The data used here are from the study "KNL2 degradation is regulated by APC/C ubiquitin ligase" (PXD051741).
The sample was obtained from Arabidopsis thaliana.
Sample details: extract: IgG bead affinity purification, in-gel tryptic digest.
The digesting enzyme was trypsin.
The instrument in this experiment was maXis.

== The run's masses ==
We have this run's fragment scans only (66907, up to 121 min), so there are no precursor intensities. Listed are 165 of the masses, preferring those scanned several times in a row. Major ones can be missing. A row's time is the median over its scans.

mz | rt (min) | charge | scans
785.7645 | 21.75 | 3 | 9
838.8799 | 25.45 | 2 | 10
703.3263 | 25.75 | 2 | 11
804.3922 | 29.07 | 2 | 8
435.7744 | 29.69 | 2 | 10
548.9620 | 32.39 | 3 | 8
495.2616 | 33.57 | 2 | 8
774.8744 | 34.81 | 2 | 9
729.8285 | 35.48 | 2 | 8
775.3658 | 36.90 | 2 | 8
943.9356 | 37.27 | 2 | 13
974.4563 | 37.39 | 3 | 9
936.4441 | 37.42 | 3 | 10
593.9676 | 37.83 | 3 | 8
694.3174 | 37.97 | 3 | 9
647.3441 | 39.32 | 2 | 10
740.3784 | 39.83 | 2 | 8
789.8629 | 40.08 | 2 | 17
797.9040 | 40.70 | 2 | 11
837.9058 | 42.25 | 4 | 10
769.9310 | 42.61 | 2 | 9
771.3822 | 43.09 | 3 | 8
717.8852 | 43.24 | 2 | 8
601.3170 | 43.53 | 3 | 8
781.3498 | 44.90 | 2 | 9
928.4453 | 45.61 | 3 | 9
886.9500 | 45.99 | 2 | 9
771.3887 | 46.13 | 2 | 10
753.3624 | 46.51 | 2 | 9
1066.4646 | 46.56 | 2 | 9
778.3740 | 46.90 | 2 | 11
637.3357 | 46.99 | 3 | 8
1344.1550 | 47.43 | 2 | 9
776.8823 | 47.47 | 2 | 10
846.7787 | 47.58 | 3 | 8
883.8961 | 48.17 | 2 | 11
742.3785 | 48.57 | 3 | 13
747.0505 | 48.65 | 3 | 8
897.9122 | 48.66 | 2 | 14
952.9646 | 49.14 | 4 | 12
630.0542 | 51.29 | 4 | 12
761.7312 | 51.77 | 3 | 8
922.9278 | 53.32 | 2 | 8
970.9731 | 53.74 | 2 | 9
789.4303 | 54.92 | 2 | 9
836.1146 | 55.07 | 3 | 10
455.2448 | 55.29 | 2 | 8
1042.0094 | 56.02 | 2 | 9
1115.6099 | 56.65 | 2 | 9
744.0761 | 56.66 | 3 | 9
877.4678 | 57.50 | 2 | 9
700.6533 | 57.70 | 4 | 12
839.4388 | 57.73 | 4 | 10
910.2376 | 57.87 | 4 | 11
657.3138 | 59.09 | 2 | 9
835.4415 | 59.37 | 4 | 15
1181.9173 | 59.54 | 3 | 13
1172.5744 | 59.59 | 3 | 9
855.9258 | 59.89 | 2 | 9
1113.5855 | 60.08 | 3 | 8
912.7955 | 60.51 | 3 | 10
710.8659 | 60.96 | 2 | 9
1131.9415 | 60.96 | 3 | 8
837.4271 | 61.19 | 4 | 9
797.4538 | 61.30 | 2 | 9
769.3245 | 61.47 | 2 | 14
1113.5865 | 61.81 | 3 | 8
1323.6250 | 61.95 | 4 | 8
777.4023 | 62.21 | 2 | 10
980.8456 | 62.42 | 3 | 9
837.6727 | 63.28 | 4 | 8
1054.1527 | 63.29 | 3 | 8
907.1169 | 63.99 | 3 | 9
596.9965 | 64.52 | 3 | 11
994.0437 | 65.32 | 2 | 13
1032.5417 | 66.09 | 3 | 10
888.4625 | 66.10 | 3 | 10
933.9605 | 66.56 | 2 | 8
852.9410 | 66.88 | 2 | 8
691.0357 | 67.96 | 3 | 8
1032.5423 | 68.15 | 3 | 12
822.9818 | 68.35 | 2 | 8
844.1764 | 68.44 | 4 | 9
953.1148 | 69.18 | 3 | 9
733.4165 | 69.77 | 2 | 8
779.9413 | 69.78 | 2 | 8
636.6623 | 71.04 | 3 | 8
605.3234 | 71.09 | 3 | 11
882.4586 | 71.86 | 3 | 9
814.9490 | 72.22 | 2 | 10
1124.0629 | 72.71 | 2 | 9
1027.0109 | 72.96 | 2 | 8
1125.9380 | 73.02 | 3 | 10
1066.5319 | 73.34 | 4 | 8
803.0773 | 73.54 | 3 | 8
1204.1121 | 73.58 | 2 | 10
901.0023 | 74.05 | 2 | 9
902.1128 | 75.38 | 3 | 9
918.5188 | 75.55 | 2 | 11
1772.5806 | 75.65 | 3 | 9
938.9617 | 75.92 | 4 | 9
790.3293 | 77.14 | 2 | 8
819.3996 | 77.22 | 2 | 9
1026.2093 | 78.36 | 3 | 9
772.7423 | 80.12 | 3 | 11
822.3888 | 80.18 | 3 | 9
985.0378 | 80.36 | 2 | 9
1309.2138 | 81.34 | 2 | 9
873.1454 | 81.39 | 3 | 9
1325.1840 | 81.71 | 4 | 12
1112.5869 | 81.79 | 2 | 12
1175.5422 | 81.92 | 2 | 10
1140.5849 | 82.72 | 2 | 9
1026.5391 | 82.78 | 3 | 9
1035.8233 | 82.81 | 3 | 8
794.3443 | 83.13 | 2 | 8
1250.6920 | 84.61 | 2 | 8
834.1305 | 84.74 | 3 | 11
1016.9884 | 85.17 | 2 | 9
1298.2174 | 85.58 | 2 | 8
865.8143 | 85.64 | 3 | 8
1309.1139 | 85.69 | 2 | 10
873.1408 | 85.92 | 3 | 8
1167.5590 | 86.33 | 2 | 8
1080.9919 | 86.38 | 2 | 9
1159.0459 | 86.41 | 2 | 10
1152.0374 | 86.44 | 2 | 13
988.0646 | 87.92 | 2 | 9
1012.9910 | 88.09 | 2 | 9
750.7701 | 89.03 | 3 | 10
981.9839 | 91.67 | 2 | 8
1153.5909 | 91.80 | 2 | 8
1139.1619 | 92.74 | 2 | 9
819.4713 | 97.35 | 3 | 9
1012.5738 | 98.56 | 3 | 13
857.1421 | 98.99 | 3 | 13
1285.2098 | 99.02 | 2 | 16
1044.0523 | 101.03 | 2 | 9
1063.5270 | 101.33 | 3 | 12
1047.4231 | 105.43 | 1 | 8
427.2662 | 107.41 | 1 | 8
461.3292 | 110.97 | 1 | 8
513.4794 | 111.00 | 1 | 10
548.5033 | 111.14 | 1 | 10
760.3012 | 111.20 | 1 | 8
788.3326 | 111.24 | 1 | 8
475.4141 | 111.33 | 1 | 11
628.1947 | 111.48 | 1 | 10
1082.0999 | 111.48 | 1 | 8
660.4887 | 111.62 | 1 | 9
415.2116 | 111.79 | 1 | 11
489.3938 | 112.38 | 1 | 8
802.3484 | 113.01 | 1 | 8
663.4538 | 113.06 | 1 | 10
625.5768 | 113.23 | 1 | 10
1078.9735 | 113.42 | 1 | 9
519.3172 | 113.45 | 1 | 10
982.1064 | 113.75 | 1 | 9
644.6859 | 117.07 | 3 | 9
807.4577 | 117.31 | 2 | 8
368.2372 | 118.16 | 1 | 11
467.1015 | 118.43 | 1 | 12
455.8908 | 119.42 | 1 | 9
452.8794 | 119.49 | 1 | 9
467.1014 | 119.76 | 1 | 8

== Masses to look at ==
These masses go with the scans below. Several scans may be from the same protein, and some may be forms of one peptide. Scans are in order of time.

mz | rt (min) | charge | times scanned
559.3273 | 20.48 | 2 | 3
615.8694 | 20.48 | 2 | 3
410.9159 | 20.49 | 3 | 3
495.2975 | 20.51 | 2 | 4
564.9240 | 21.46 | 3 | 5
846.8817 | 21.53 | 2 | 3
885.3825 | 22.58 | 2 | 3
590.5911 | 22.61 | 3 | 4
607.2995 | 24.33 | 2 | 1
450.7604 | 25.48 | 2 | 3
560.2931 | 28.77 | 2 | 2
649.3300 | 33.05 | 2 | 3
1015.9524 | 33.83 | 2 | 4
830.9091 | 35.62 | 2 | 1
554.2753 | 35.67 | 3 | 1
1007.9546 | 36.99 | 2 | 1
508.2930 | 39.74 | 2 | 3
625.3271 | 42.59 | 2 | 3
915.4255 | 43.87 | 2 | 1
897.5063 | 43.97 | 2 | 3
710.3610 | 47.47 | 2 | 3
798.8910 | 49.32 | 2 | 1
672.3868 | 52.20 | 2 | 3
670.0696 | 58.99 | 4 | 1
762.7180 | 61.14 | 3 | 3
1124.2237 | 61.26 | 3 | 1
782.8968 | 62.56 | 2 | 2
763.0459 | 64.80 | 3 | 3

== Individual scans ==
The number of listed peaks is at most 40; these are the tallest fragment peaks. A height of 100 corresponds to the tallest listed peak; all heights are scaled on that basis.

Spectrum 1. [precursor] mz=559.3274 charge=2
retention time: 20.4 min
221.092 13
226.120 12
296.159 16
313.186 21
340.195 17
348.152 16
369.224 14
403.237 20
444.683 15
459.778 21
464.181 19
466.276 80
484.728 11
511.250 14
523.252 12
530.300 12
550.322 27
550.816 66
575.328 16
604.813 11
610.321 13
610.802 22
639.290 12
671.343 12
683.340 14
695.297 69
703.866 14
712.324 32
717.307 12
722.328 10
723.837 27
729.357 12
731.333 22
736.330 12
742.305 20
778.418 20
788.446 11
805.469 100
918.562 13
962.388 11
Fragment ions:
296.159: b3-NH3
313.186: b3
340.195: internal PNK
369.224: y3
403.237: y7²⁺
459.778: y8²⁺
466.276: y4
550.322: precursor-H2O²⁺
550.816: precursor-NH3²⁺
788.446: y7-NH3
805.469: y7
Leading candidate: QALPNKPPPR (confidence 0.75)
From: Appr-1-p processing enzyme family protein (At1g69340, Q94JV1), if the peptide is right

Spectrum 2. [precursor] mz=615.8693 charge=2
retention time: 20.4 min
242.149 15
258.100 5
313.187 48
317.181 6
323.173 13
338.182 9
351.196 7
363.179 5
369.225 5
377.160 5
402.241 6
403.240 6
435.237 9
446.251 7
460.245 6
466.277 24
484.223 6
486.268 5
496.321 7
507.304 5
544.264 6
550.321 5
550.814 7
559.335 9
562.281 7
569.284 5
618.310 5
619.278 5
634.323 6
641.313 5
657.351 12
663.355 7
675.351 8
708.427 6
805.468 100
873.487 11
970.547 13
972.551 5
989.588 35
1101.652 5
Fragment ions:
242.149: b2
313.187: b3
369.225: y3
403.240: y7²⁺
466.277: y4
550.814: y10-NH3²⁺
559.335: y10²⁺
805.468: y7
972.551: y9-NH3
989.588: y9
Leading candidate: IQALPNKPPPR (confidence 0.99)
From: Appr-1-p processing enzyme family protein (At1g69340, Q94JV1)

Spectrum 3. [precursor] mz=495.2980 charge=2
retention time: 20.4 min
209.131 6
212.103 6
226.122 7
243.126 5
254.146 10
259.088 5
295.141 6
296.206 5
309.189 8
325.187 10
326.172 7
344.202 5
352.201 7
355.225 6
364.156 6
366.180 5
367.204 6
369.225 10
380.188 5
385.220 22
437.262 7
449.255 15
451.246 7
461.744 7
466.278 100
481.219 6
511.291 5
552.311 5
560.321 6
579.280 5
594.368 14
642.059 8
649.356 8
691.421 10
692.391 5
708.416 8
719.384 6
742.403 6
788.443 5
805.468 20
Against scan 2, this peptide measures about 241.14 Da lighter. Recurring here: scan 2's y3, y4 and y7.
Fragment ions:
212.103: internal PN
325.187: internal LPN
352.201: y3-NH3
369.225: y3
449.255: y4-NH3
466.278: y4
594.368: y5
708.416: y6
788.443: y7-NH3
805.468: y7
Leading candidate: ALPNKPPPR (confidence 0.99)
From: Appr-1-p processing enzyme family protein (At1g69340, Q94JV1)

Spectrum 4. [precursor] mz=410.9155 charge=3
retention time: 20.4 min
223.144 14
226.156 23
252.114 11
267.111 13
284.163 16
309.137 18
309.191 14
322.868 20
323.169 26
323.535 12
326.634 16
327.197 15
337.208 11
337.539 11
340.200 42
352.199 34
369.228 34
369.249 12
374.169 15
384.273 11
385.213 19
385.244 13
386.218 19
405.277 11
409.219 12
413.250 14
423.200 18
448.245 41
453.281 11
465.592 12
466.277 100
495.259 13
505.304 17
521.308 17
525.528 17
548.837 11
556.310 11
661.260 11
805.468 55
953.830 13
The same neutral mass as scan 2, in a different charge state and at about the same time. The peaks in common include that scan's y3, y4 and y7.
Fragment ions:
340.200: internal PNK
352.199: y3-NH3
369.228: y3
453.281: internal LPNK
466.277: y4
505.304: b5-H2O
805.468: y7
Leading candidate: IQALPNKPPPR (confidence 0.90)
From: Appr-1-p processing enzyme family protein (At1g69340, Q94JV1)

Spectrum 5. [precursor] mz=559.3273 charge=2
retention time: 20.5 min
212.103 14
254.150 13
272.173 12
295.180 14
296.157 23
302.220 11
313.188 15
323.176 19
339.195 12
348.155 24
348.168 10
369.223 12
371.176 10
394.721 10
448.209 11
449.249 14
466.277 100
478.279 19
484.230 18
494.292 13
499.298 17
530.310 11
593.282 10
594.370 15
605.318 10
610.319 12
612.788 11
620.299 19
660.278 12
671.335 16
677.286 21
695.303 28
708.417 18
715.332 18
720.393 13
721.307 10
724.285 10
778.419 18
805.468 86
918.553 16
Compared with scan 2, the neutral mass is about 113.08 Da lighter. The peaks in common include scan 2's y3, y4 and y7.
Fragment ions:
212.103: internal PN
272.173: y2
295.180: b3-H2O
296.157: b3-NH3
313.188: b3
369.223: y3
394.721: y7-NH3²⁺
449.249: y4-NH3
466.277: y4
594.370: y5
708.417: y6
805.468: y7
918.553: y8
Leading candidate: QALPNKPPPR (confidence 0.99)
From: Appr-1-p processing enzyme family protein (At1g69340, Q94JV1)

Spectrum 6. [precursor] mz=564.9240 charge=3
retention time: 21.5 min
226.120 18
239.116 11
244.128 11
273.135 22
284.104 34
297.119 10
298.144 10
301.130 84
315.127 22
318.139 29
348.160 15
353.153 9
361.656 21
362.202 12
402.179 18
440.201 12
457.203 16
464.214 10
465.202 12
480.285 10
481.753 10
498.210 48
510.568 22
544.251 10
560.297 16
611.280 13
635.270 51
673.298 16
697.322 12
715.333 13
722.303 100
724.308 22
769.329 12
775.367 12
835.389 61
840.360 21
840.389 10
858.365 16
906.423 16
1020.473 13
Fragment ions:
226.120: internal TAA-H2O
244.128: internal TAA
273.135: a2
297.119: internal AEN-H2O
301.130: b2
315.127: internal AEN
318.139: y4²⁺
361.656: y5²⁺
402.179: b3
498.210: y3
510.568: y13³⁺
544.251: b5
635.270: y4
673.298: b6
722.303: y5
769.329: b7-H2O
835.389: y6
840.360: b8-H2O
858.365: b8
906.423: y7
1020.473: y8
Leading candidate: YHTAAENALSHC(+57.02)YR (confidence 0.99)
From: Appr-1-p processing enzyme family protein (At1g69340, Q94JV1)

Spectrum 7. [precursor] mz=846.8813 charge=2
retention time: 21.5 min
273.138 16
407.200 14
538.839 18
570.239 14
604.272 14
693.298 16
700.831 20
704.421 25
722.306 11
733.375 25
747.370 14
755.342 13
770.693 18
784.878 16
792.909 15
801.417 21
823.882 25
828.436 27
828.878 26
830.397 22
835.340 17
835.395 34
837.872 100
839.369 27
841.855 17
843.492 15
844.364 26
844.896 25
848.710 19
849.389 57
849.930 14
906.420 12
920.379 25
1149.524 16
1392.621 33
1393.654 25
Same neutral mass as scan 6, at another charge and at about the same time. The peaks in common include scan 6's y5, y6 and y7.
Fragment ions:
273.138: a2
722.306: y5
835.395: y6
837.872: precursor-H2O²⁺
906.420: y7
1149.524: y9
1392.621: y12
Leading candidate: YHTAAENALSHC(+57.02)YR (confidence 0.90)
From: Appr-1-p processing enzyme family protein (At1g69340, Q94JV1)

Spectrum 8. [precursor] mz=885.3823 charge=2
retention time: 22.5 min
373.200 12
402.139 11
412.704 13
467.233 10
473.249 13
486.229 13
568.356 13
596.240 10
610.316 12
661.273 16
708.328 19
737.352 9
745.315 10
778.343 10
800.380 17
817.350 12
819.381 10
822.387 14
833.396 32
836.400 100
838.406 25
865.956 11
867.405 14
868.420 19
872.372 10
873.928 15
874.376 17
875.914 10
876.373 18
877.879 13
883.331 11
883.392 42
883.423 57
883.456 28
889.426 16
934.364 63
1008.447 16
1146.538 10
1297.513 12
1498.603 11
Fragment ions:
473.249: y4
610.316: y5
661.273: b6
819.381: y7-NH3
836.400: y7
876.373: precursor-H2O²⁺
934.364: b9
1008.447: y9
1297.513: b12
1498.603: b14
Leading candidate: SSLEDETGDPEHSNPR (confidence 0.90)
From: Appr-1-p processing enzyme family protein (At1g69340, Q94JV1)

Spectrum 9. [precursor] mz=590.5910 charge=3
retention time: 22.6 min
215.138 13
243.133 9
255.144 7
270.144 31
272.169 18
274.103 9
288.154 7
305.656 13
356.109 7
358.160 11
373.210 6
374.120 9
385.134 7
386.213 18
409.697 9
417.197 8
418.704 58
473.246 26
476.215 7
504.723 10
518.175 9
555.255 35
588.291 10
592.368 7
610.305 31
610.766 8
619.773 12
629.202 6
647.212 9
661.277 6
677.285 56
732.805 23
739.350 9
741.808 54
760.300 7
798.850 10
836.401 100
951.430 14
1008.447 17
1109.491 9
The same neutral mass as scan 8, at another charge and at about the same time. The peaks in common include that scan's b6, y4, y5, y7 and y9.
Fragment ions:
215.138: internal LE-CO
243.133: internal LE
255.144: y2-NH3
270.144: b3-H2O
272.169: y2
274.103: internal TGD
288.154: b3
305.656: y5²⁺
356.109: internal EDE-H2O
358.160: internal LED
374.120: internal EDE
386.213: y3
409.697: y7-H2O²⁺
417.197: b4
418.704: y7²⁺
473.246: y4
476.215: y8²⁺
504.723: y9²⁺
555.255: y10²⁺
610.305: y5
610.766: y11-H2O²⁺
619.773: y11²⁺
661.277: b6
677.285: y12²⁺
732.805: y13-H2O²⁺
739.350: y6
741.808: y13²⁺
836.401: y7
951.430: y8
1008.447: y9
1109.491: y10
Leading candidate: SSLEDETGDPEHSNPR (confidence 0.99)
From: Appr-1-p processing enzyme family protein (At1g69340, Q94JV1)

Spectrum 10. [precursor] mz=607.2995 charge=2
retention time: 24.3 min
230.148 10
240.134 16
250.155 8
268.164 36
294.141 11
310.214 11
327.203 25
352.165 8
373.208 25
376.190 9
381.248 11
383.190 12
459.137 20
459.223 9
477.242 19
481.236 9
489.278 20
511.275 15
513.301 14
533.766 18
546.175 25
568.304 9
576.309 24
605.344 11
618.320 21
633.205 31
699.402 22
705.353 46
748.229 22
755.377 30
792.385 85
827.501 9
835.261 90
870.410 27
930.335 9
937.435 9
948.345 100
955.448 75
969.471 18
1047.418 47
Fragment ions:
376.190: y3
459.223: b4
489.278: y4
533.766: y9²⁺
618.320: y5
755.377: y6
870.410: y7
969.471: y8
Leading candidate: FPVDHEINSR (confidence 0.90)
From: Appr-1-p processing enzyme family protein (At1g69340, Q94JV1)
Another precursor seems to contribute: ASVYSEVQSSR/2 at m/z 606.80, with y4 477.242, y5 576.309, y6 705.353, y7 792.385, y8 955.448

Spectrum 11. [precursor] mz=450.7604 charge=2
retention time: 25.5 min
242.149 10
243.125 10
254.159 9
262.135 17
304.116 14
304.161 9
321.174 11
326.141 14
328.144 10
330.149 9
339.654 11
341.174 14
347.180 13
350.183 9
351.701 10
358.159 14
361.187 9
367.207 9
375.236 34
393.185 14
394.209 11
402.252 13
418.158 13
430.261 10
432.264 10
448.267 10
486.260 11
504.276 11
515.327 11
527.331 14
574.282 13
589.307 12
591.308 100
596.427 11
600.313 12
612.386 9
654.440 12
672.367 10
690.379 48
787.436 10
Fragment ions:
304.116: internal SES
375.236: y3
486.260: y4-H2O
504.276: y4
574.282: y5-NH3
591.308: y5
672.367: y6-H2O
690.379: y6
787.436: y7
Leading candidate: IPVSESIR (confidence 0.95)
From: Protein cereblon (AT9943_LOCUS7688, A0A7G2EBT3)

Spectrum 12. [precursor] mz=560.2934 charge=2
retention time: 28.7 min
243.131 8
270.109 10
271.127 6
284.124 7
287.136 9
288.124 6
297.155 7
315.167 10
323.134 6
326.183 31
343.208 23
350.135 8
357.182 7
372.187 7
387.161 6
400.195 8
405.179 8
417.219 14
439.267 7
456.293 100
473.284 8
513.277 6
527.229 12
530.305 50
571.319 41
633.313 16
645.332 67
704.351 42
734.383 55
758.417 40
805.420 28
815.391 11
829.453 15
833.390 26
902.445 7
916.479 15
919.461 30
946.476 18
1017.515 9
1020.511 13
Fragment ions:
287.136: internal TNA
297.155: b3-H2O
315.167: b3
326.183: y3-NH3
343.208: y3
350.135: internal AYD
439.267: y4-NH3
456.293: y4
571.319: y5
734.383: y6
805.420: y7
919.461: y8
1020.511: y9
Leading candidate: VTNAYDLPAR (confidence 0.99)
From: Appr-1-p processing enzyme family protein (At1g69340, Q94JV1)

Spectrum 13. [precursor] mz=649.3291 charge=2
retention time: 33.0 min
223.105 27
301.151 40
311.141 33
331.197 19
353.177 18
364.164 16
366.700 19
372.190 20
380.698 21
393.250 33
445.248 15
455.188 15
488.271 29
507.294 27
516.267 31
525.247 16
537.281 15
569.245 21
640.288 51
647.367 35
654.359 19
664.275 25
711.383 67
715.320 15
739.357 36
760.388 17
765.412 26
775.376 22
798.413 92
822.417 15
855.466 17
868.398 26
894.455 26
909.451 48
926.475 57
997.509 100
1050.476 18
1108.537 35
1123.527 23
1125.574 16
Fragment ions:
301.151: b3
372.190: b4
393.250: y3
507.294: y4
654.359: y5
711.383: y6
798.413: y7
909.451: y8-NH3
926.475: y8
997.509: y9
1108.537: y10-NH3
1125.574: y10
Leading candidate: TAQAQSGFNFVK (confidence 0.99)
From: Appr-1-p processing enzyme family protein (At1g69340, Q94JV1)

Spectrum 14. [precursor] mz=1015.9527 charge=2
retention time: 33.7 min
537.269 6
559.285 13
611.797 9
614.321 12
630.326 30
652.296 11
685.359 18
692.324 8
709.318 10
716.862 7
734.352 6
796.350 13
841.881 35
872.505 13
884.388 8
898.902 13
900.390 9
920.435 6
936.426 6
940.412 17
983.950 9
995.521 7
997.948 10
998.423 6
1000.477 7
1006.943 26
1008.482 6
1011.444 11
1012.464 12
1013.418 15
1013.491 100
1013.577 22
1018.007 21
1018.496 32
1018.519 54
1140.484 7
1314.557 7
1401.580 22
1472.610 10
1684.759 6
Fragment ions:
537.269: y5
559.285: b5
630.326: b6
652.296: y6
709.318: y7
796.350: y8
841.881: y18²⁺
898.902: y19²⁺
940.412: y10
983.950: precursor-CH4SO²⁺
1006.943: precursor-H2O²⁺
1011.444: y11
1140.484: y12
1314.557: y14
1401.580: y15
1472.610: y16
Leading candidate: YANPLASSSEAGSSGN(+0.98)GM(+15.99)VSK (confidence 0.98)
From: Appr-1-p processing enzyme family protein (At1g69340, Q94JV1)

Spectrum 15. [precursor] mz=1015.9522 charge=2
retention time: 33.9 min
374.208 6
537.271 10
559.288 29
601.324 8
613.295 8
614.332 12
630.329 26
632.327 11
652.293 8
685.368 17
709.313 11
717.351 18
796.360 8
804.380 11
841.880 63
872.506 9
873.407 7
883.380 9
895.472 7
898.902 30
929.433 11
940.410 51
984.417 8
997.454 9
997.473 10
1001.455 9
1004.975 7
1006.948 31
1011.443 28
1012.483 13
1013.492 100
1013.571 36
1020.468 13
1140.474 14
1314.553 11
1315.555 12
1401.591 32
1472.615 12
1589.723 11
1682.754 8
Same precursor as scan 14 and at about the same time. Shared peaks include scan 14's y10, y11, y12, y14, y15, y16, y18²⁺ and y19²⁺.
Fragment ions:
537.271: y5
559.288: b5
613.295: b6-NH3
630.329: b6
652.293: y6
709.313: y7
717.351: b7
796.360: y8
804.380: b8
841.880: y18²⁺
873.407: b9-H2O
883.380: y9
898.902: y19²⁺
940.410: y10
1006.948: precursor-H2O²⁺
1011.443: y11
1020.468: b10
1140.474: y12
1314.553: y14
1315.555: y14 M+1
1401.591: y15
1472.615: y16
1682.754: y18
Leading candidate: YANPLASSSEAGSSGN(+0.98)GM(+15.99)VSK (confidence 0.98)
From: Appr-1-p processing enzyme family protein (At1g69340, Q94JV1)

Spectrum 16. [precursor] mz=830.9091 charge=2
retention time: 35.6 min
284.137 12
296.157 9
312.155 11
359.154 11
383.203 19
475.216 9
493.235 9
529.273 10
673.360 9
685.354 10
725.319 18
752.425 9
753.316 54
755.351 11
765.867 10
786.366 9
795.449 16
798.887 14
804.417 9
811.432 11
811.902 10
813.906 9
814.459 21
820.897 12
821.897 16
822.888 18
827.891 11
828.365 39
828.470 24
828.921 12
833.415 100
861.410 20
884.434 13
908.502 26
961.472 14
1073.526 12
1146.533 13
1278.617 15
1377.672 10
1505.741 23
Fragment ions:
284.137: y3
383.203: y4
725.319: a8
753.316: b8
821.897: precursor-H2O²⁺
908.502: y9
1278.617: b13
1377.672: b14
1505.741: b16
Leading candidate: GGVDTEGHPVMVVVGAH (confidence 0.85)
From: Appr-1-p processing enzyme family protein (At1g69340, Q94JV1)

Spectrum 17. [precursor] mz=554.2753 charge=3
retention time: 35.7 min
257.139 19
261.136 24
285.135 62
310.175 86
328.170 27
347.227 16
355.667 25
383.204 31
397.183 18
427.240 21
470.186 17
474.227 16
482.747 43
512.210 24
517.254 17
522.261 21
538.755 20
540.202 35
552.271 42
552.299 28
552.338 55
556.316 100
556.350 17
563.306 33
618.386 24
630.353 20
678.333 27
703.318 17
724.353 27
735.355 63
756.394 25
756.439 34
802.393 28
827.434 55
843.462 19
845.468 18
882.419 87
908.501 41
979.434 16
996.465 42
Fragment ions:
383.204: y4
724.353: y14²⁺
802.393: y16²⁺
908.501: y9
Leading candidate: GGVDTEGHPVMVVVGAH (confidence 0.70)
From: Appr-1-p processing enzyme family protein (At1g69340, Q94JV1), if the peptide is right

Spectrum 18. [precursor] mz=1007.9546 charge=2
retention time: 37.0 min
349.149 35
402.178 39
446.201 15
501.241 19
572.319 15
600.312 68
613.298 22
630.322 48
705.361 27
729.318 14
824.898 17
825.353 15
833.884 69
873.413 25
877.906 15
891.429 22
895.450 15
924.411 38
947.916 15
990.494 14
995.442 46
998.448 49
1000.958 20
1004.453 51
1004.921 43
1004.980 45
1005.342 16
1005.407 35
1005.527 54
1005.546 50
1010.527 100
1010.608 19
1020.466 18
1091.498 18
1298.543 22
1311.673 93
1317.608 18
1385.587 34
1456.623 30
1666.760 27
Against scan 15, the neutral mass is about 16.00 Da lighter. Recurring here: scan 15's b6 and b10. Moved by the same mass: scan 15's y10 to 924.411, y11 to 995.442, y14 to 1298.543, y15 to 1385.587, y16 to 1456.623.
Fragment ions:
349.149: b3
446.201: b4
613.298: b6-NH3
630.322: b6
833.884: y18²⁺
873.413: b9-H2O
891.429: b9
924.411: y10
995.442: y11
1020.466: b10
1091.498: b11
1298.543: y14
1385.587: y15
1456.623: y16
1666.760: y18
Leading candidate: YANPLASSSEAGSSGN(+0.98)GMVSK (confidence 0.75)
From: Appr-1-p processing enzyme family protein (At1g69340, Q94JV1), if the peptide is right

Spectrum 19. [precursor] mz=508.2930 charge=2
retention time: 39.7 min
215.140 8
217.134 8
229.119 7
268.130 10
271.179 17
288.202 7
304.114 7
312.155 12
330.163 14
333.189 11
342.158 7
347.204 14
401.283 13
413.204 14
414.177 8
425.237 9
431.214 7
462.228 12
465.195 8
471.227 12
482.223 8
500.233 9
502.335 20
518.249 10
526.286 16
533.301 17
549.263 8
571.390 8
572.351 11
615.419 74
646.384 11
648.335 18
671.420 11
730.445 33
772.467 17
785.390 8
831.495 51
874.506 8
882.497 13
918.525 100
Fragment ions:
215.140: internal LT
229.119: internal DL
268.130: b3-H2O
271.179: y2-NH3
288.202: y2
304.114: internal STD
312.155: internal TDL-H2O
330.163: internal TDL
401.283: y3
431.214: internal TDLT
502.335: y4
615.419: y5
730.445: y6
831.495: y7
918.525: y8
Leading candidate: PSTDLTLLR (confidence 0.99)
From: Appr-1-p processing enzyme family protein (At1g69340, Q94JV1)

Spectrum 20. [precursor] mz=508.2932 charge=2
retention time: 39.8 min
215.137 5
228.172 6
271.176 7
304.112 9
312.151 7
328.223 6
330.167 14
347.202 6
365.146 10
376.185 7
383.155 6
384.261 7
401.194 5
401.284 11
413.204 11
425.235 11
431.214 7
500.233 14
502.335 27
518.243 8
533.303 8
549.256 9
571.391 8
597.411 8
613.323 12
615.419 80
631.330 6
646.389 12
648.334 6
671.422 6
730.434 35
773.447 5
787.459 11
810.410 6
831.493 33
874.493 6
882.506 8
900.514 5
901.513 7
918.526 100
The same precursor as scan 19 and at about the same time. Recurring here: that scan's y3, y4, y5, y7 and y8.
Fragment ions:
215.137: internal LT
271.176: y2-NH3
304.112: internal STD
328.223: internal LTL
330.167: internal TDL
383.155: b4-H2O
384.261: y3-NH3
401.284: y3
431.214: internal TDLT
502.335: y4
597.411: y5-H2O
615.419: y5
831.493: y7
900.514: y8-H2O
918.526: y8
Leading candidate: PSTDLTLLR (confidence 0.99)
From: Appr-1-p processing enzyme family protein (At1g69340, Q94JV1)

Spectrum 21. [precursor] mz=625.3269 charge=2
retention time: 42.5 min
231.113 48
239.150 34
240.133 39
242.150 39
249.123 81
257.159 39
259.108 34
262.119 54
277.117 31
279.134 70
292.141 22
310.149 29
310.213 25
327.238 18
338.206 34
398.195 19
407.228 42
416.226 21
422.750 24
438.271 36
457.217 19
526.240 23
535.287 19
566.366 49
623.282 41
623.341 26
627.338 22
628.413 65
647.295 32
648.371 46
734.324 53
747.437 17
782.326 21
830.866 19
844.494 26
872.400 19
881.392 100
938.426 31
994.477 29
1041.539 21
Fragment ions:
249.123: a2
259.108: b2-H2O
277.117: b2
279.134: y2
310.213: internal PVI
407.228: y3
422.750: y7²⁺
438.271: internal PVIQ
535.287: y4
566.366: internal PVIQK
648.371: y5
747.437: y6
844.494: y7
Leading candidate: EFEPVIQKPY (confidence 0.99)
From: Appr-1-p processing enzyme family protein (At1g69340, Q94JV1)

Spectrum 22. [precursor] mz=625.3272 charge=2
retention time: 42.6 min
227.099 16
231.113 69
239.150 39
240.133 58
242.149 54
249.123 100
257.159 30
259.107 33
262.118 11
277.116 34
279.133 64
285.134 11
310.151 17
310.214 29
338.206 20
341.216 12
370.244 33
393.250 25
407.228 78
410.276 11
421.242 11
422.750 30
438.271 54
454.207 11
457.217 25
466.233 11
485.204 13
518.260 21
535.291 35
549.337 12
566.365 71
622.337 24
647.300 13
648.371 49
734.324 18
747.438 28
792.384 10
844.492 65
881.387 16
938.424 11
Same precursor as scan 21 and at about the same time. The peaks in common include scan 21's b2, y2, y3, y4, y5, y6, y7 and y7²⁺.
Fragment ions:
242.149: internal IQ
249.123: a2
257.159: internal QK
259.107: b2-H2O
277.116: b2
279.133: y2
310.214: internal PVI
341.216: internal VIQ
370.244: internal IQK
407.228: y3
422.750: y7²⁺
438.271: internal PVIQ
485.204: b4-H2O
518.260: y4-NH3
535.291: y4
566.365: internal PVIQK
648.371: y5
747.438: y6
844.492: y7
Leading candidate: EFEPVIQKPY (confidence 0.99)
From: Appr-1-p processing enzyme family protein (At1g69340, Q94JV1)

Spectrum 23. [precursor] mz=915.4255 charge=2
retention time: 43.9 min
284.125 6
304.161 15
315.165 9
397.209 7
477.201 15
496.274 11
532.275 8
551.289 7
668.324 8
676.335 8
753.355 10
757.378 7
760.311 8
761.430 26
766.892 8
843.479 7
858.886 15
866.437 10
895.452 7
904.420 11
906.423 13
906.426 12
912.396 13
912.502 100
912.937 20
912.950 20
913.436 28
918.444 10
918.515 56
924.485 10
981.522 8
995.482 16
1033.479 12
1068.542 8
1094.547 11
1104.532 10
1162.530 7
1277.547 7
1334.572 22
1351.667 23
Fragment ions:
284.125: internal PAD
304.161: y2
397.209: b4
496.274: b5
532.275: y4
668.324: b7
858.886: y16²⁺
906.423: precursor-H2O²⁺
912.396: b9
918.444: y8
1033.479: y9
1162.530: y10
1277.547: y11
1334.572: y12
Leading candidate: LPADVGDEN(+0.98)GETVIDER (confidence 0.99)
From: Appr-1-p processing enzyme family protein (At1g69340, Q94JV1)

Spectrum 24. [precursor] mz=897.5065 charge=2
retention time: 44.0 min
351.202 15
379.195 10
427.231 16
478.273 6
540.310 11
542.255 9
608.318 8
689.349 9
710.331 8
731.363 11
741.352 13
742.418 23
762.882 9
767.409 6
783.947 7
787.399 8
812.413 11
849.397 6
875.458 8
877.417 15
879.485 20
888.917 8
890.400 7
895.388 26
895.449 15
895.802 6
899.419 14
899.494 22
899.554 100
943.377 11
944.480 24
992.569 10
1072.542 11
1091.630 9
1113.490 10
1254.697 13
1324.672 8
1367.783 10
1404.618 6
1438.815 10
Fragment ions:
427.231: b4
540.310: b5
742.418: y6
783.947: y13²⁺
879.485: y7
992.569: y8
1091.630: y9
1254.697: y10
1367.783: y11
1438.815: y12
Leading candidate: NLQAIYVLHPTFHLK (confidence 0.99)
From: Appr-1-p processing enzyme family protein (At1g69340, Q94JV1)

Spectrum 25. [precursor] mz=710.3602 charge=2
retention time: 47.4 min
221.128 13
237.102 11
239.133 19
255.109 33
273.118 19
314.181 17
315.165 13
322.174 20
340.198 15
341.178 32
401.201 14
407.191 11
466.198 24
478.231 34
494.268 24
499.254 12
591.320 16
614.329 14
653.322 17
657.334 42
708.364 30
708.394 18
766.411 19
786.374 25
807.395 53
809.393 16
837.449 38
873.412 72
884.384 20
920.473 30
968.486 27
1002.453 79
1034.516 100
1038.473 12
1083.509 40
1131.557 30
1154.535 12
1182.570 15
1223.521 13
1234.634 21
Fragment ions:
255.109: b3-H2O
273.118: b3
315.165: internal NSI
401.201: internal SEIA
407.191: y3
478.231: y4
591.320: y5
807.395: y7
920.473: y8
1034.516: y9
1234.634: y11
Leading candidate: ANSINLSEIAEMK (confidence 0.99)
From: Appr-1-p processing enzyme family protein (At1g69340, Q94JV1)

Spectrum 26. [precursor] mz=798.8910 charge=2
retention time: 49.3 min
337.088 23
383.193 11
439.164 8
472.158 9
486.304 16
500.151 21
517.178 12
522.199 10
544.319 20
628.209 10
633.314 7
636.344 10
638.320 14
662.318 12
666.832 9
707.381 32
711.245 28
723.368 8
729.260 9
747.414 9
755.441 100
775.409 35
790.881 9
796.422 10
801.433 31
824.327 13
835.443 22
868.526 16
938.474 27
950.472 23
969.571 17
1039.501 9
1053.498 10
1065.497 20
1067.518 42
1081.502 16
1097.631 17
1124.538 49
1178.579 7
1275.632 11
Fragment ions:
337.088: b2
439.164: internal M(+15.99)YQ
472.158: a3
486.304: y4
500.151: b3
628.209: b4
711.245: b5-H2O
729.260: b5
755.441: y7
824.327: b6-H2O
868.526: y8
969.571: y9
1097.631: y10
Leading candidate: (+42.01)-M(+15.99)M(+15.99)YQTIPTAPTIR (confidence 0.99)
From: Appr-1-p processing enzyme family protein (At1g69340, Q94JV1)

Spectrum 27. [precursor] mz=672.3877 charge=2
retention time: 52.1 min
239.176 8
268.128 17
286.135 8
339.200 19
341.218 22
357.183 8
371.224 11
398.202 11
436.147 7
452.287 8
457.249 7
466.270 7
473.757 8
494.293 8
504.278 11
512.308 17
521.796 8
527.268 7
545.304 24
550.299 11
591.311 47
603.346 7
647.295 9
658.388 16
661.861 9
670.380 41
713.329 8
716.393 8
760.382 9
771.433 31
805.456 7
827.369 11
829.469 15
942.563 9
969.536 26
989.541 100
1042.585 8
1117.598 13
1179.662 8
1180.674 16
Fragment ions:
339.200: internal IQP
452.287: b4
545.304: y5
550.299: y10-H2O²⁺
658.388: y6
805.456: y7
989.541: y9
1117.598: y10
Leading candidate: IIQPSFLAAVER (confidence 0.99)
From: Protein cereblon (AT9943_LOCUS7688, A0A7G2EBT3)

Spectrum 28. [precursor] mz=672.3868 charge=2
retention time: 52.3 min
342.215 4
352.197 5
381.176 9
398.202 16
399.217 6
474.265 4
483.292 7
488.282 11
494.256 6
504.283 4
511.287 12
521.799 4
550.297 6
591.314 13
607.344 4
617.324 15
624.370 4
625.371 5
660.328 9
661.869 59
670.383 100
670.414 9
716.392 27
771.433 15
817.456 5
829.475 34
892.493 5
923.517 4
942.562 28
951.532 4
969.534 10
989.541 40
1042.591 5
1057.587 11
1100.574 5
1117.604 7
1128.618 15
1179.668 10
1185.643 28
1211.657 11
Fragment ions:
474.265: y4
550.297: y10-H2O²⁺
607.344: y11-NH3²⁺
892.493: y8
923.517: b9-H2O
989.541: y9
1100.574: y10-NH3
1117.604: y10
Leading candidate: IIQPSFLAAVER (confidence 0.90)
From: Protein cereblon (AT9943_LOCUS7688, A0A7G2EBT3)

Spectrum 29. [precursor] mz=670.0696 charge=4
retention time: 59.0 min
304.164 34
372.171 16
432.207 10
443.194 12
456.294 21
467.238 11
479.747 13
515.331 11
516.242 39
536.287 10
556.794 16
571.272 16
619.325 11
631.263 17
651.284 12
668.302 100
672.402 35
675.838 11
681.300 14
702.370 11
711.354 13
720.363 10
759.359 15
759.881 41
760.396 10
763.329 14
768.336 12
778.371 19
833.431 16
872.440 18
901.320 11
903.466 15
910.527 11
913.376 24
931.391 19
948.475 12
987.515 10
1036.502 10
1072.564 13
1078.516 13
Fragment ions:
304.164: y2
516.242: y4
631.263: y5
675.838: y11²⁺
681.300: b6
711.354: y12²⁺
759.359: y6
759.881: y13²⁺
768.336: b7
872.440: y7
913.376: b8-H2O
931.391: b8
1072.564: y9
Leading candidate: NSNHLDSYLDPAFMSLIKDPDER (confidence 0.99)
From: Appr-1-p processing enzyme family protein (At1g69340, Q94JV1)

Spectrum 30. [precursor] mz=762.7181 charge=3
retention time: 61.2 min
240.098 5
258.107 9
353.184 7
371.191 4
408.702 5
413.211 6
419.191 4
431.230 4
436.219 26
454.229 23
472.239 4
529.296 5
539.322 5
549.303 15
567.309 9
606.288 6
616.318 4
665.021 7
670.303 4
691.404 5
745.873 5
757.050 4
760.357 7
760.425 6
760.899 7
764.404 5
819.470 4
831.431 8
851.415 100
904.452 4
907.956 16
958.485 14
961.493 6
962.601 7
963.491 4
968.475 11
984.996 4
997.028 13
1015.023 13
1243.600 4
Fragment ions:
240.098: b2-H2O
258.107: b2
353.184: b3-H2O
371.191: b3
454.229: b4-H2O
472.239: b4
567.309: b5-H2O
606.288: internal PDFVF
757.050: precursor-NH3³⁺
831.431: y8
851.415: y15²⁺
907.956: y16²⁺
958.485: y17²⁺
968.475: y9
1015.023: y18²⁺
1243.600: y11
Leading candidate: EQLTIPDFVFQHDLEVNGGK (confidence 0.90)
From: Appr-1-p processing enzyme family protein (At1g69340, Q94JV1)

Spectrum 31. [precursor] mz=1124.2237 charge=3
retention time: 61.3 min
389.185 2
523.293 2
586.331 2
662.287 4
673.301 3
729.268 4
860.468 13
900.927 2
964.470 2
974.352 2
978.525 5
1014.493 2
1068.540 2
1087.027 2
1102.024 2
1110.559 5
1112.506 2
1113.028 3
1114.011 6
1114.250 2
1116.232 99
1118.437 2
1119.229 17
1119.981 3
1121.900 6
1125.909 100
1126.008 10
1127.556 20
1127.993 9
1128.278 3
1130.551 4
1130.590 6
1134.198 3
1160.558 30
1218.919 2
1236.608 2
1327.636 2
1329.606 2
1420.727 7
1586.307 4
Fragment ions: none made
Leading candidate: not identified

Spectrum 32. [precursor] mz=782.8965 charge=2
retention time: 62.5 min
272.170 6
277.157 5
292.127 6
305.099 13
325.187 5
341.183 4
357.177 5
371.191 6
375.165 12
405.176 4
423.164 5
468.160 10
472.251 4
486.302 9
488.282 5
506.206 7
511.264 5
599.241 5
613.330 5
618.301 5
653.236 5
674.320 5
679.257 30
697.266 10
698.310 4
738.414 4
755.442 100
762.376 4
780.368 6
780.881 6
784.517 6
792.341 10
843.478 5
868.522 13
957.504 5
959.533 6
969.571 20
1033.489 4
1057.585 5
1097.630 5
Relative to scan 26, the neutral mass is about 31.99 Da lighter. The peaks in common include that scan's y4, y7, y8, y9 and y10. Moved by the same mass: that scan's b2 to 305.099, b3 to 468.160, b5 to 697.266.
Fragment ions:
292.127: internal YQ
305.099: b2
371.191: internal TAPT
468.160: b3
486.302: y4
679.257: b5-H2O
697.266: b5
738.414: y7-NH3
755.442: y7
792.341: b6-H2O
868.522: y8
969.571: y9
1097.630: y10
Leading candidate: (+42.01)-MMYQTIPTAPTIR (confidence 0.99)
From: Appr-1-p processing enzyme family protein (At1g69340, Q94JV1)

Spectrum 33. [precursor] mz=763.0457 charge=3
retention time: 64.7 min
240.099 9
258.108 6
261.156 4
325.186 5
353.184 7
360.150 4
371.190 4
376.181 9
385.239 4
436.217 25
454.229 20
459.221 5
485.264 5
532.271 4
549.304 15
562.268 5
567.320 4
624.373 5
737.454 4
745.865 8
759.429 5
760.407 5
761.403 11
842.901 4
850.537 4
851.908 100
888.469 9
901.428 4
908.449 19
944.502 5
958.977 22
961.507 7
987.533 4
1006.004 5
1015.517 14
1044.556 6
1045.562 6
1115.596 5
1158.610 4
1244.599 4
Against scan 30, the neutral mass is about 0.98 Da heavier. The peaks in common include scan 30's b2 and b3. Moved by the same mass, divided by the ion's charge: scan 30's y11 to 1244.599, y15²⁺ to 851.908, y16²⁺ to 908.449, y17²⁺ to 958.977, y18²⁺ to 1015.517.
Fragment ions:
240.099: b2-H2O
258.108: b2
261.156: y3
353.184: b3-H2O
371.190: b3
376.181: y4
454.229: b4-H2O
459.221: internal PDFV
567.320: b5-H2O
745.865: y13²⁺
842.901: y15-H2O²⁺
851.908: y15²⁺
908.449: y16²⁺
958.977: y17²⁺
1015.517: y18²⁺
1244.599: y11
Leading candidate: EQLTIPDFVFQHDLEVN(+0.98)GGK (confidence 0.90)
From: Appr-1-p processing enzyme family protein (At1g69340, Q94JV1)

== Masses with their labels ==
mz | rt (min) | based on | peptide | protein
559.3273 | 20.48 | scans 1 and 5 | QALPNKPPPR | Appr-1-p processing enzyme family protein (Q94JV1)
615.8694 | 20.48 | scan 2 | IQALPNKPPPR | Appr-1-p processing enzyme family protein (Q94JV1)
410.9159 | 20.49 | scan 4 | IQALPNKPPPR | Appr-1-p processing enzyme family protein (Q94JV1)
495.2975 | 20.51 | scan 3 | ALPNKPPPR | Appr-1-p processing enzyme family protein (Q94JV1)
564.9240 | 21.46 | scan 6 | YHTAAENALSHC(+57.02)YR | Appr-1-p processing enzyme family protein (Q94JV1)
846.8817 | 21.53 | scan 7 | YHTAAENALSHC(+57.02)YR | Appr-1-p processing enzyme family protein (Q94JV1)
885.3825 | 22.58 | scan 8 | SSLEDETGDPEHSNPR | Appr-1-p processing enzyme family protein (Q94JV1)
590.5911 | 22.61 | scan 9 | SSLEDETGDPEHSNPR | Appr-1-p processing enzyme family protein (Q94JV1)
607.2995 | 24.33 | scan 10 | FPVDHEINSR | Appr-1-p processing enzyme family protein (Q94JV1)
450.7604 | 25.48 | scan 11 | IPVSESIR | Protein cereblon (A0A7G2EBT3)
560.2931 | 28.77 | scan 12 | VTNAYDLPAR | Appr-1-p processing enzyme family protein (Q94JV1)
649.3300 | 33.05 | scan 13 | TAQAQSGFNFVK | Appr-1-p processing enzyme family protein (Q94JV1)
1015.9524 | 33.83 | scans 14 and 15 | YANPLASSSEAGSSGN(+0.98)GM(+15.99)VSK | Appr-1-p processing enzyme family protein (Q94JV1)
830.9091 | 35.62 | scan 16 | GGVDTEGHPVMVVVGAH | Appr-1-p processing enzyme family protein (Q94JV1)
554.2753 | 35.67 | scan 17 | GGVDTEGHPVMVVVGAH (uncertain) | Appr-1-p processing enzyme family protein (Q94JV1), if the peptide is right
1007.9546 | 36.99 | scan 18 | YANPLASSSEAGSSGN(+0.98)GMVSK (uncertain) | Appr-1-p processing enzyme family protein (Q94JV1), if the peptide is right
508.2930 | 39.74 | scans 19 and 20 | PSTDLTLLR | Appr-1-p processing enzyme family protein (Q94JV1)
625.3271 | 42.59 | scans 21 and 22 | EFEPVIQKPY | Appr-1-p processing enzyme family protein (Q94JV1)
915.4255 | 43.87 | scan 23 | LPADVGDEN(+0.98)GETVIDER | Appr-1-p processing enzyme family protein (Q94JV1)
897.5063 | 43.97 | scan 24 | NLQAIYVLHPTFHLK | Appr-1-p processing enzyme family protein (Q94JV1)
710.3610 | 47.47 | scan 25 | ANSINLSEIAEMK | Appr-1-p processing enzyme family protein (Q94JV1)
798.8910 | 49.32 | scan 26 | (+42.01)-M(+15.99)M(+15.99)YQTIPTAPTIR | Appr-1-p processing enzyme family protein (Q94JV1)
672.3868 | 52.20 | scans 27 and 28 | IIQPSFLAAVER | Protein cereblon (A0A7G2EBT3)
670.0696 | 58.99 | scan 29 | NSNHLDSYLDPAFMSLIKDPDER | Appr-1-p processing enzyme family protein (Q94JV1)
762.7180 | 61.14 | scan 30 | EQLTIPDFVFQHDLEVNGGK | Appr-1-p processing enzyme family protein (Q94JV1)
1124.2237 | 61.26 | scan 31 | unknown | -
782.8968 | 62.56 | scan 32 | (+42.01)-MMYQTIPTAPTIR | Appr-1-p processing enzyme family protein (Q94JV1)
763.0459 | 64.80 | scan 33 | EQLTIPDFVFQHDLEVN(+0.98)GGK | Appr-1-p processing enzyme family protein (Q94JV1)

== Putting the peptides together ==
- Scans 2, 3, 4, 5, 6, 7, 8, 9, 10, 12, 13, 14, 15, 16, 19, 20, 21, 22, 23, 24, 25, 26, 29, 30, 32 and 33: 18 peptides of Appr-1-p processing enzyme family protein (At1g69340, Q94JV1). These scans cover residues 1-13, 40-86, 144-153, 167-180, 268-284, 288-298, 307-315, 317-339, 347-358, 386-398, 403-419, 437-446, 480-494 and 528-547 of its 562 residues. Scans 1, 17 and 18 may belong here too.
- Scans 11, 27 and 28: 2 peptides of Protein cereblon (AT9943_LOCUS7688, A0A7G2EBT3). These scans cover residues 614-625 and 904-911 of its 1042 residues.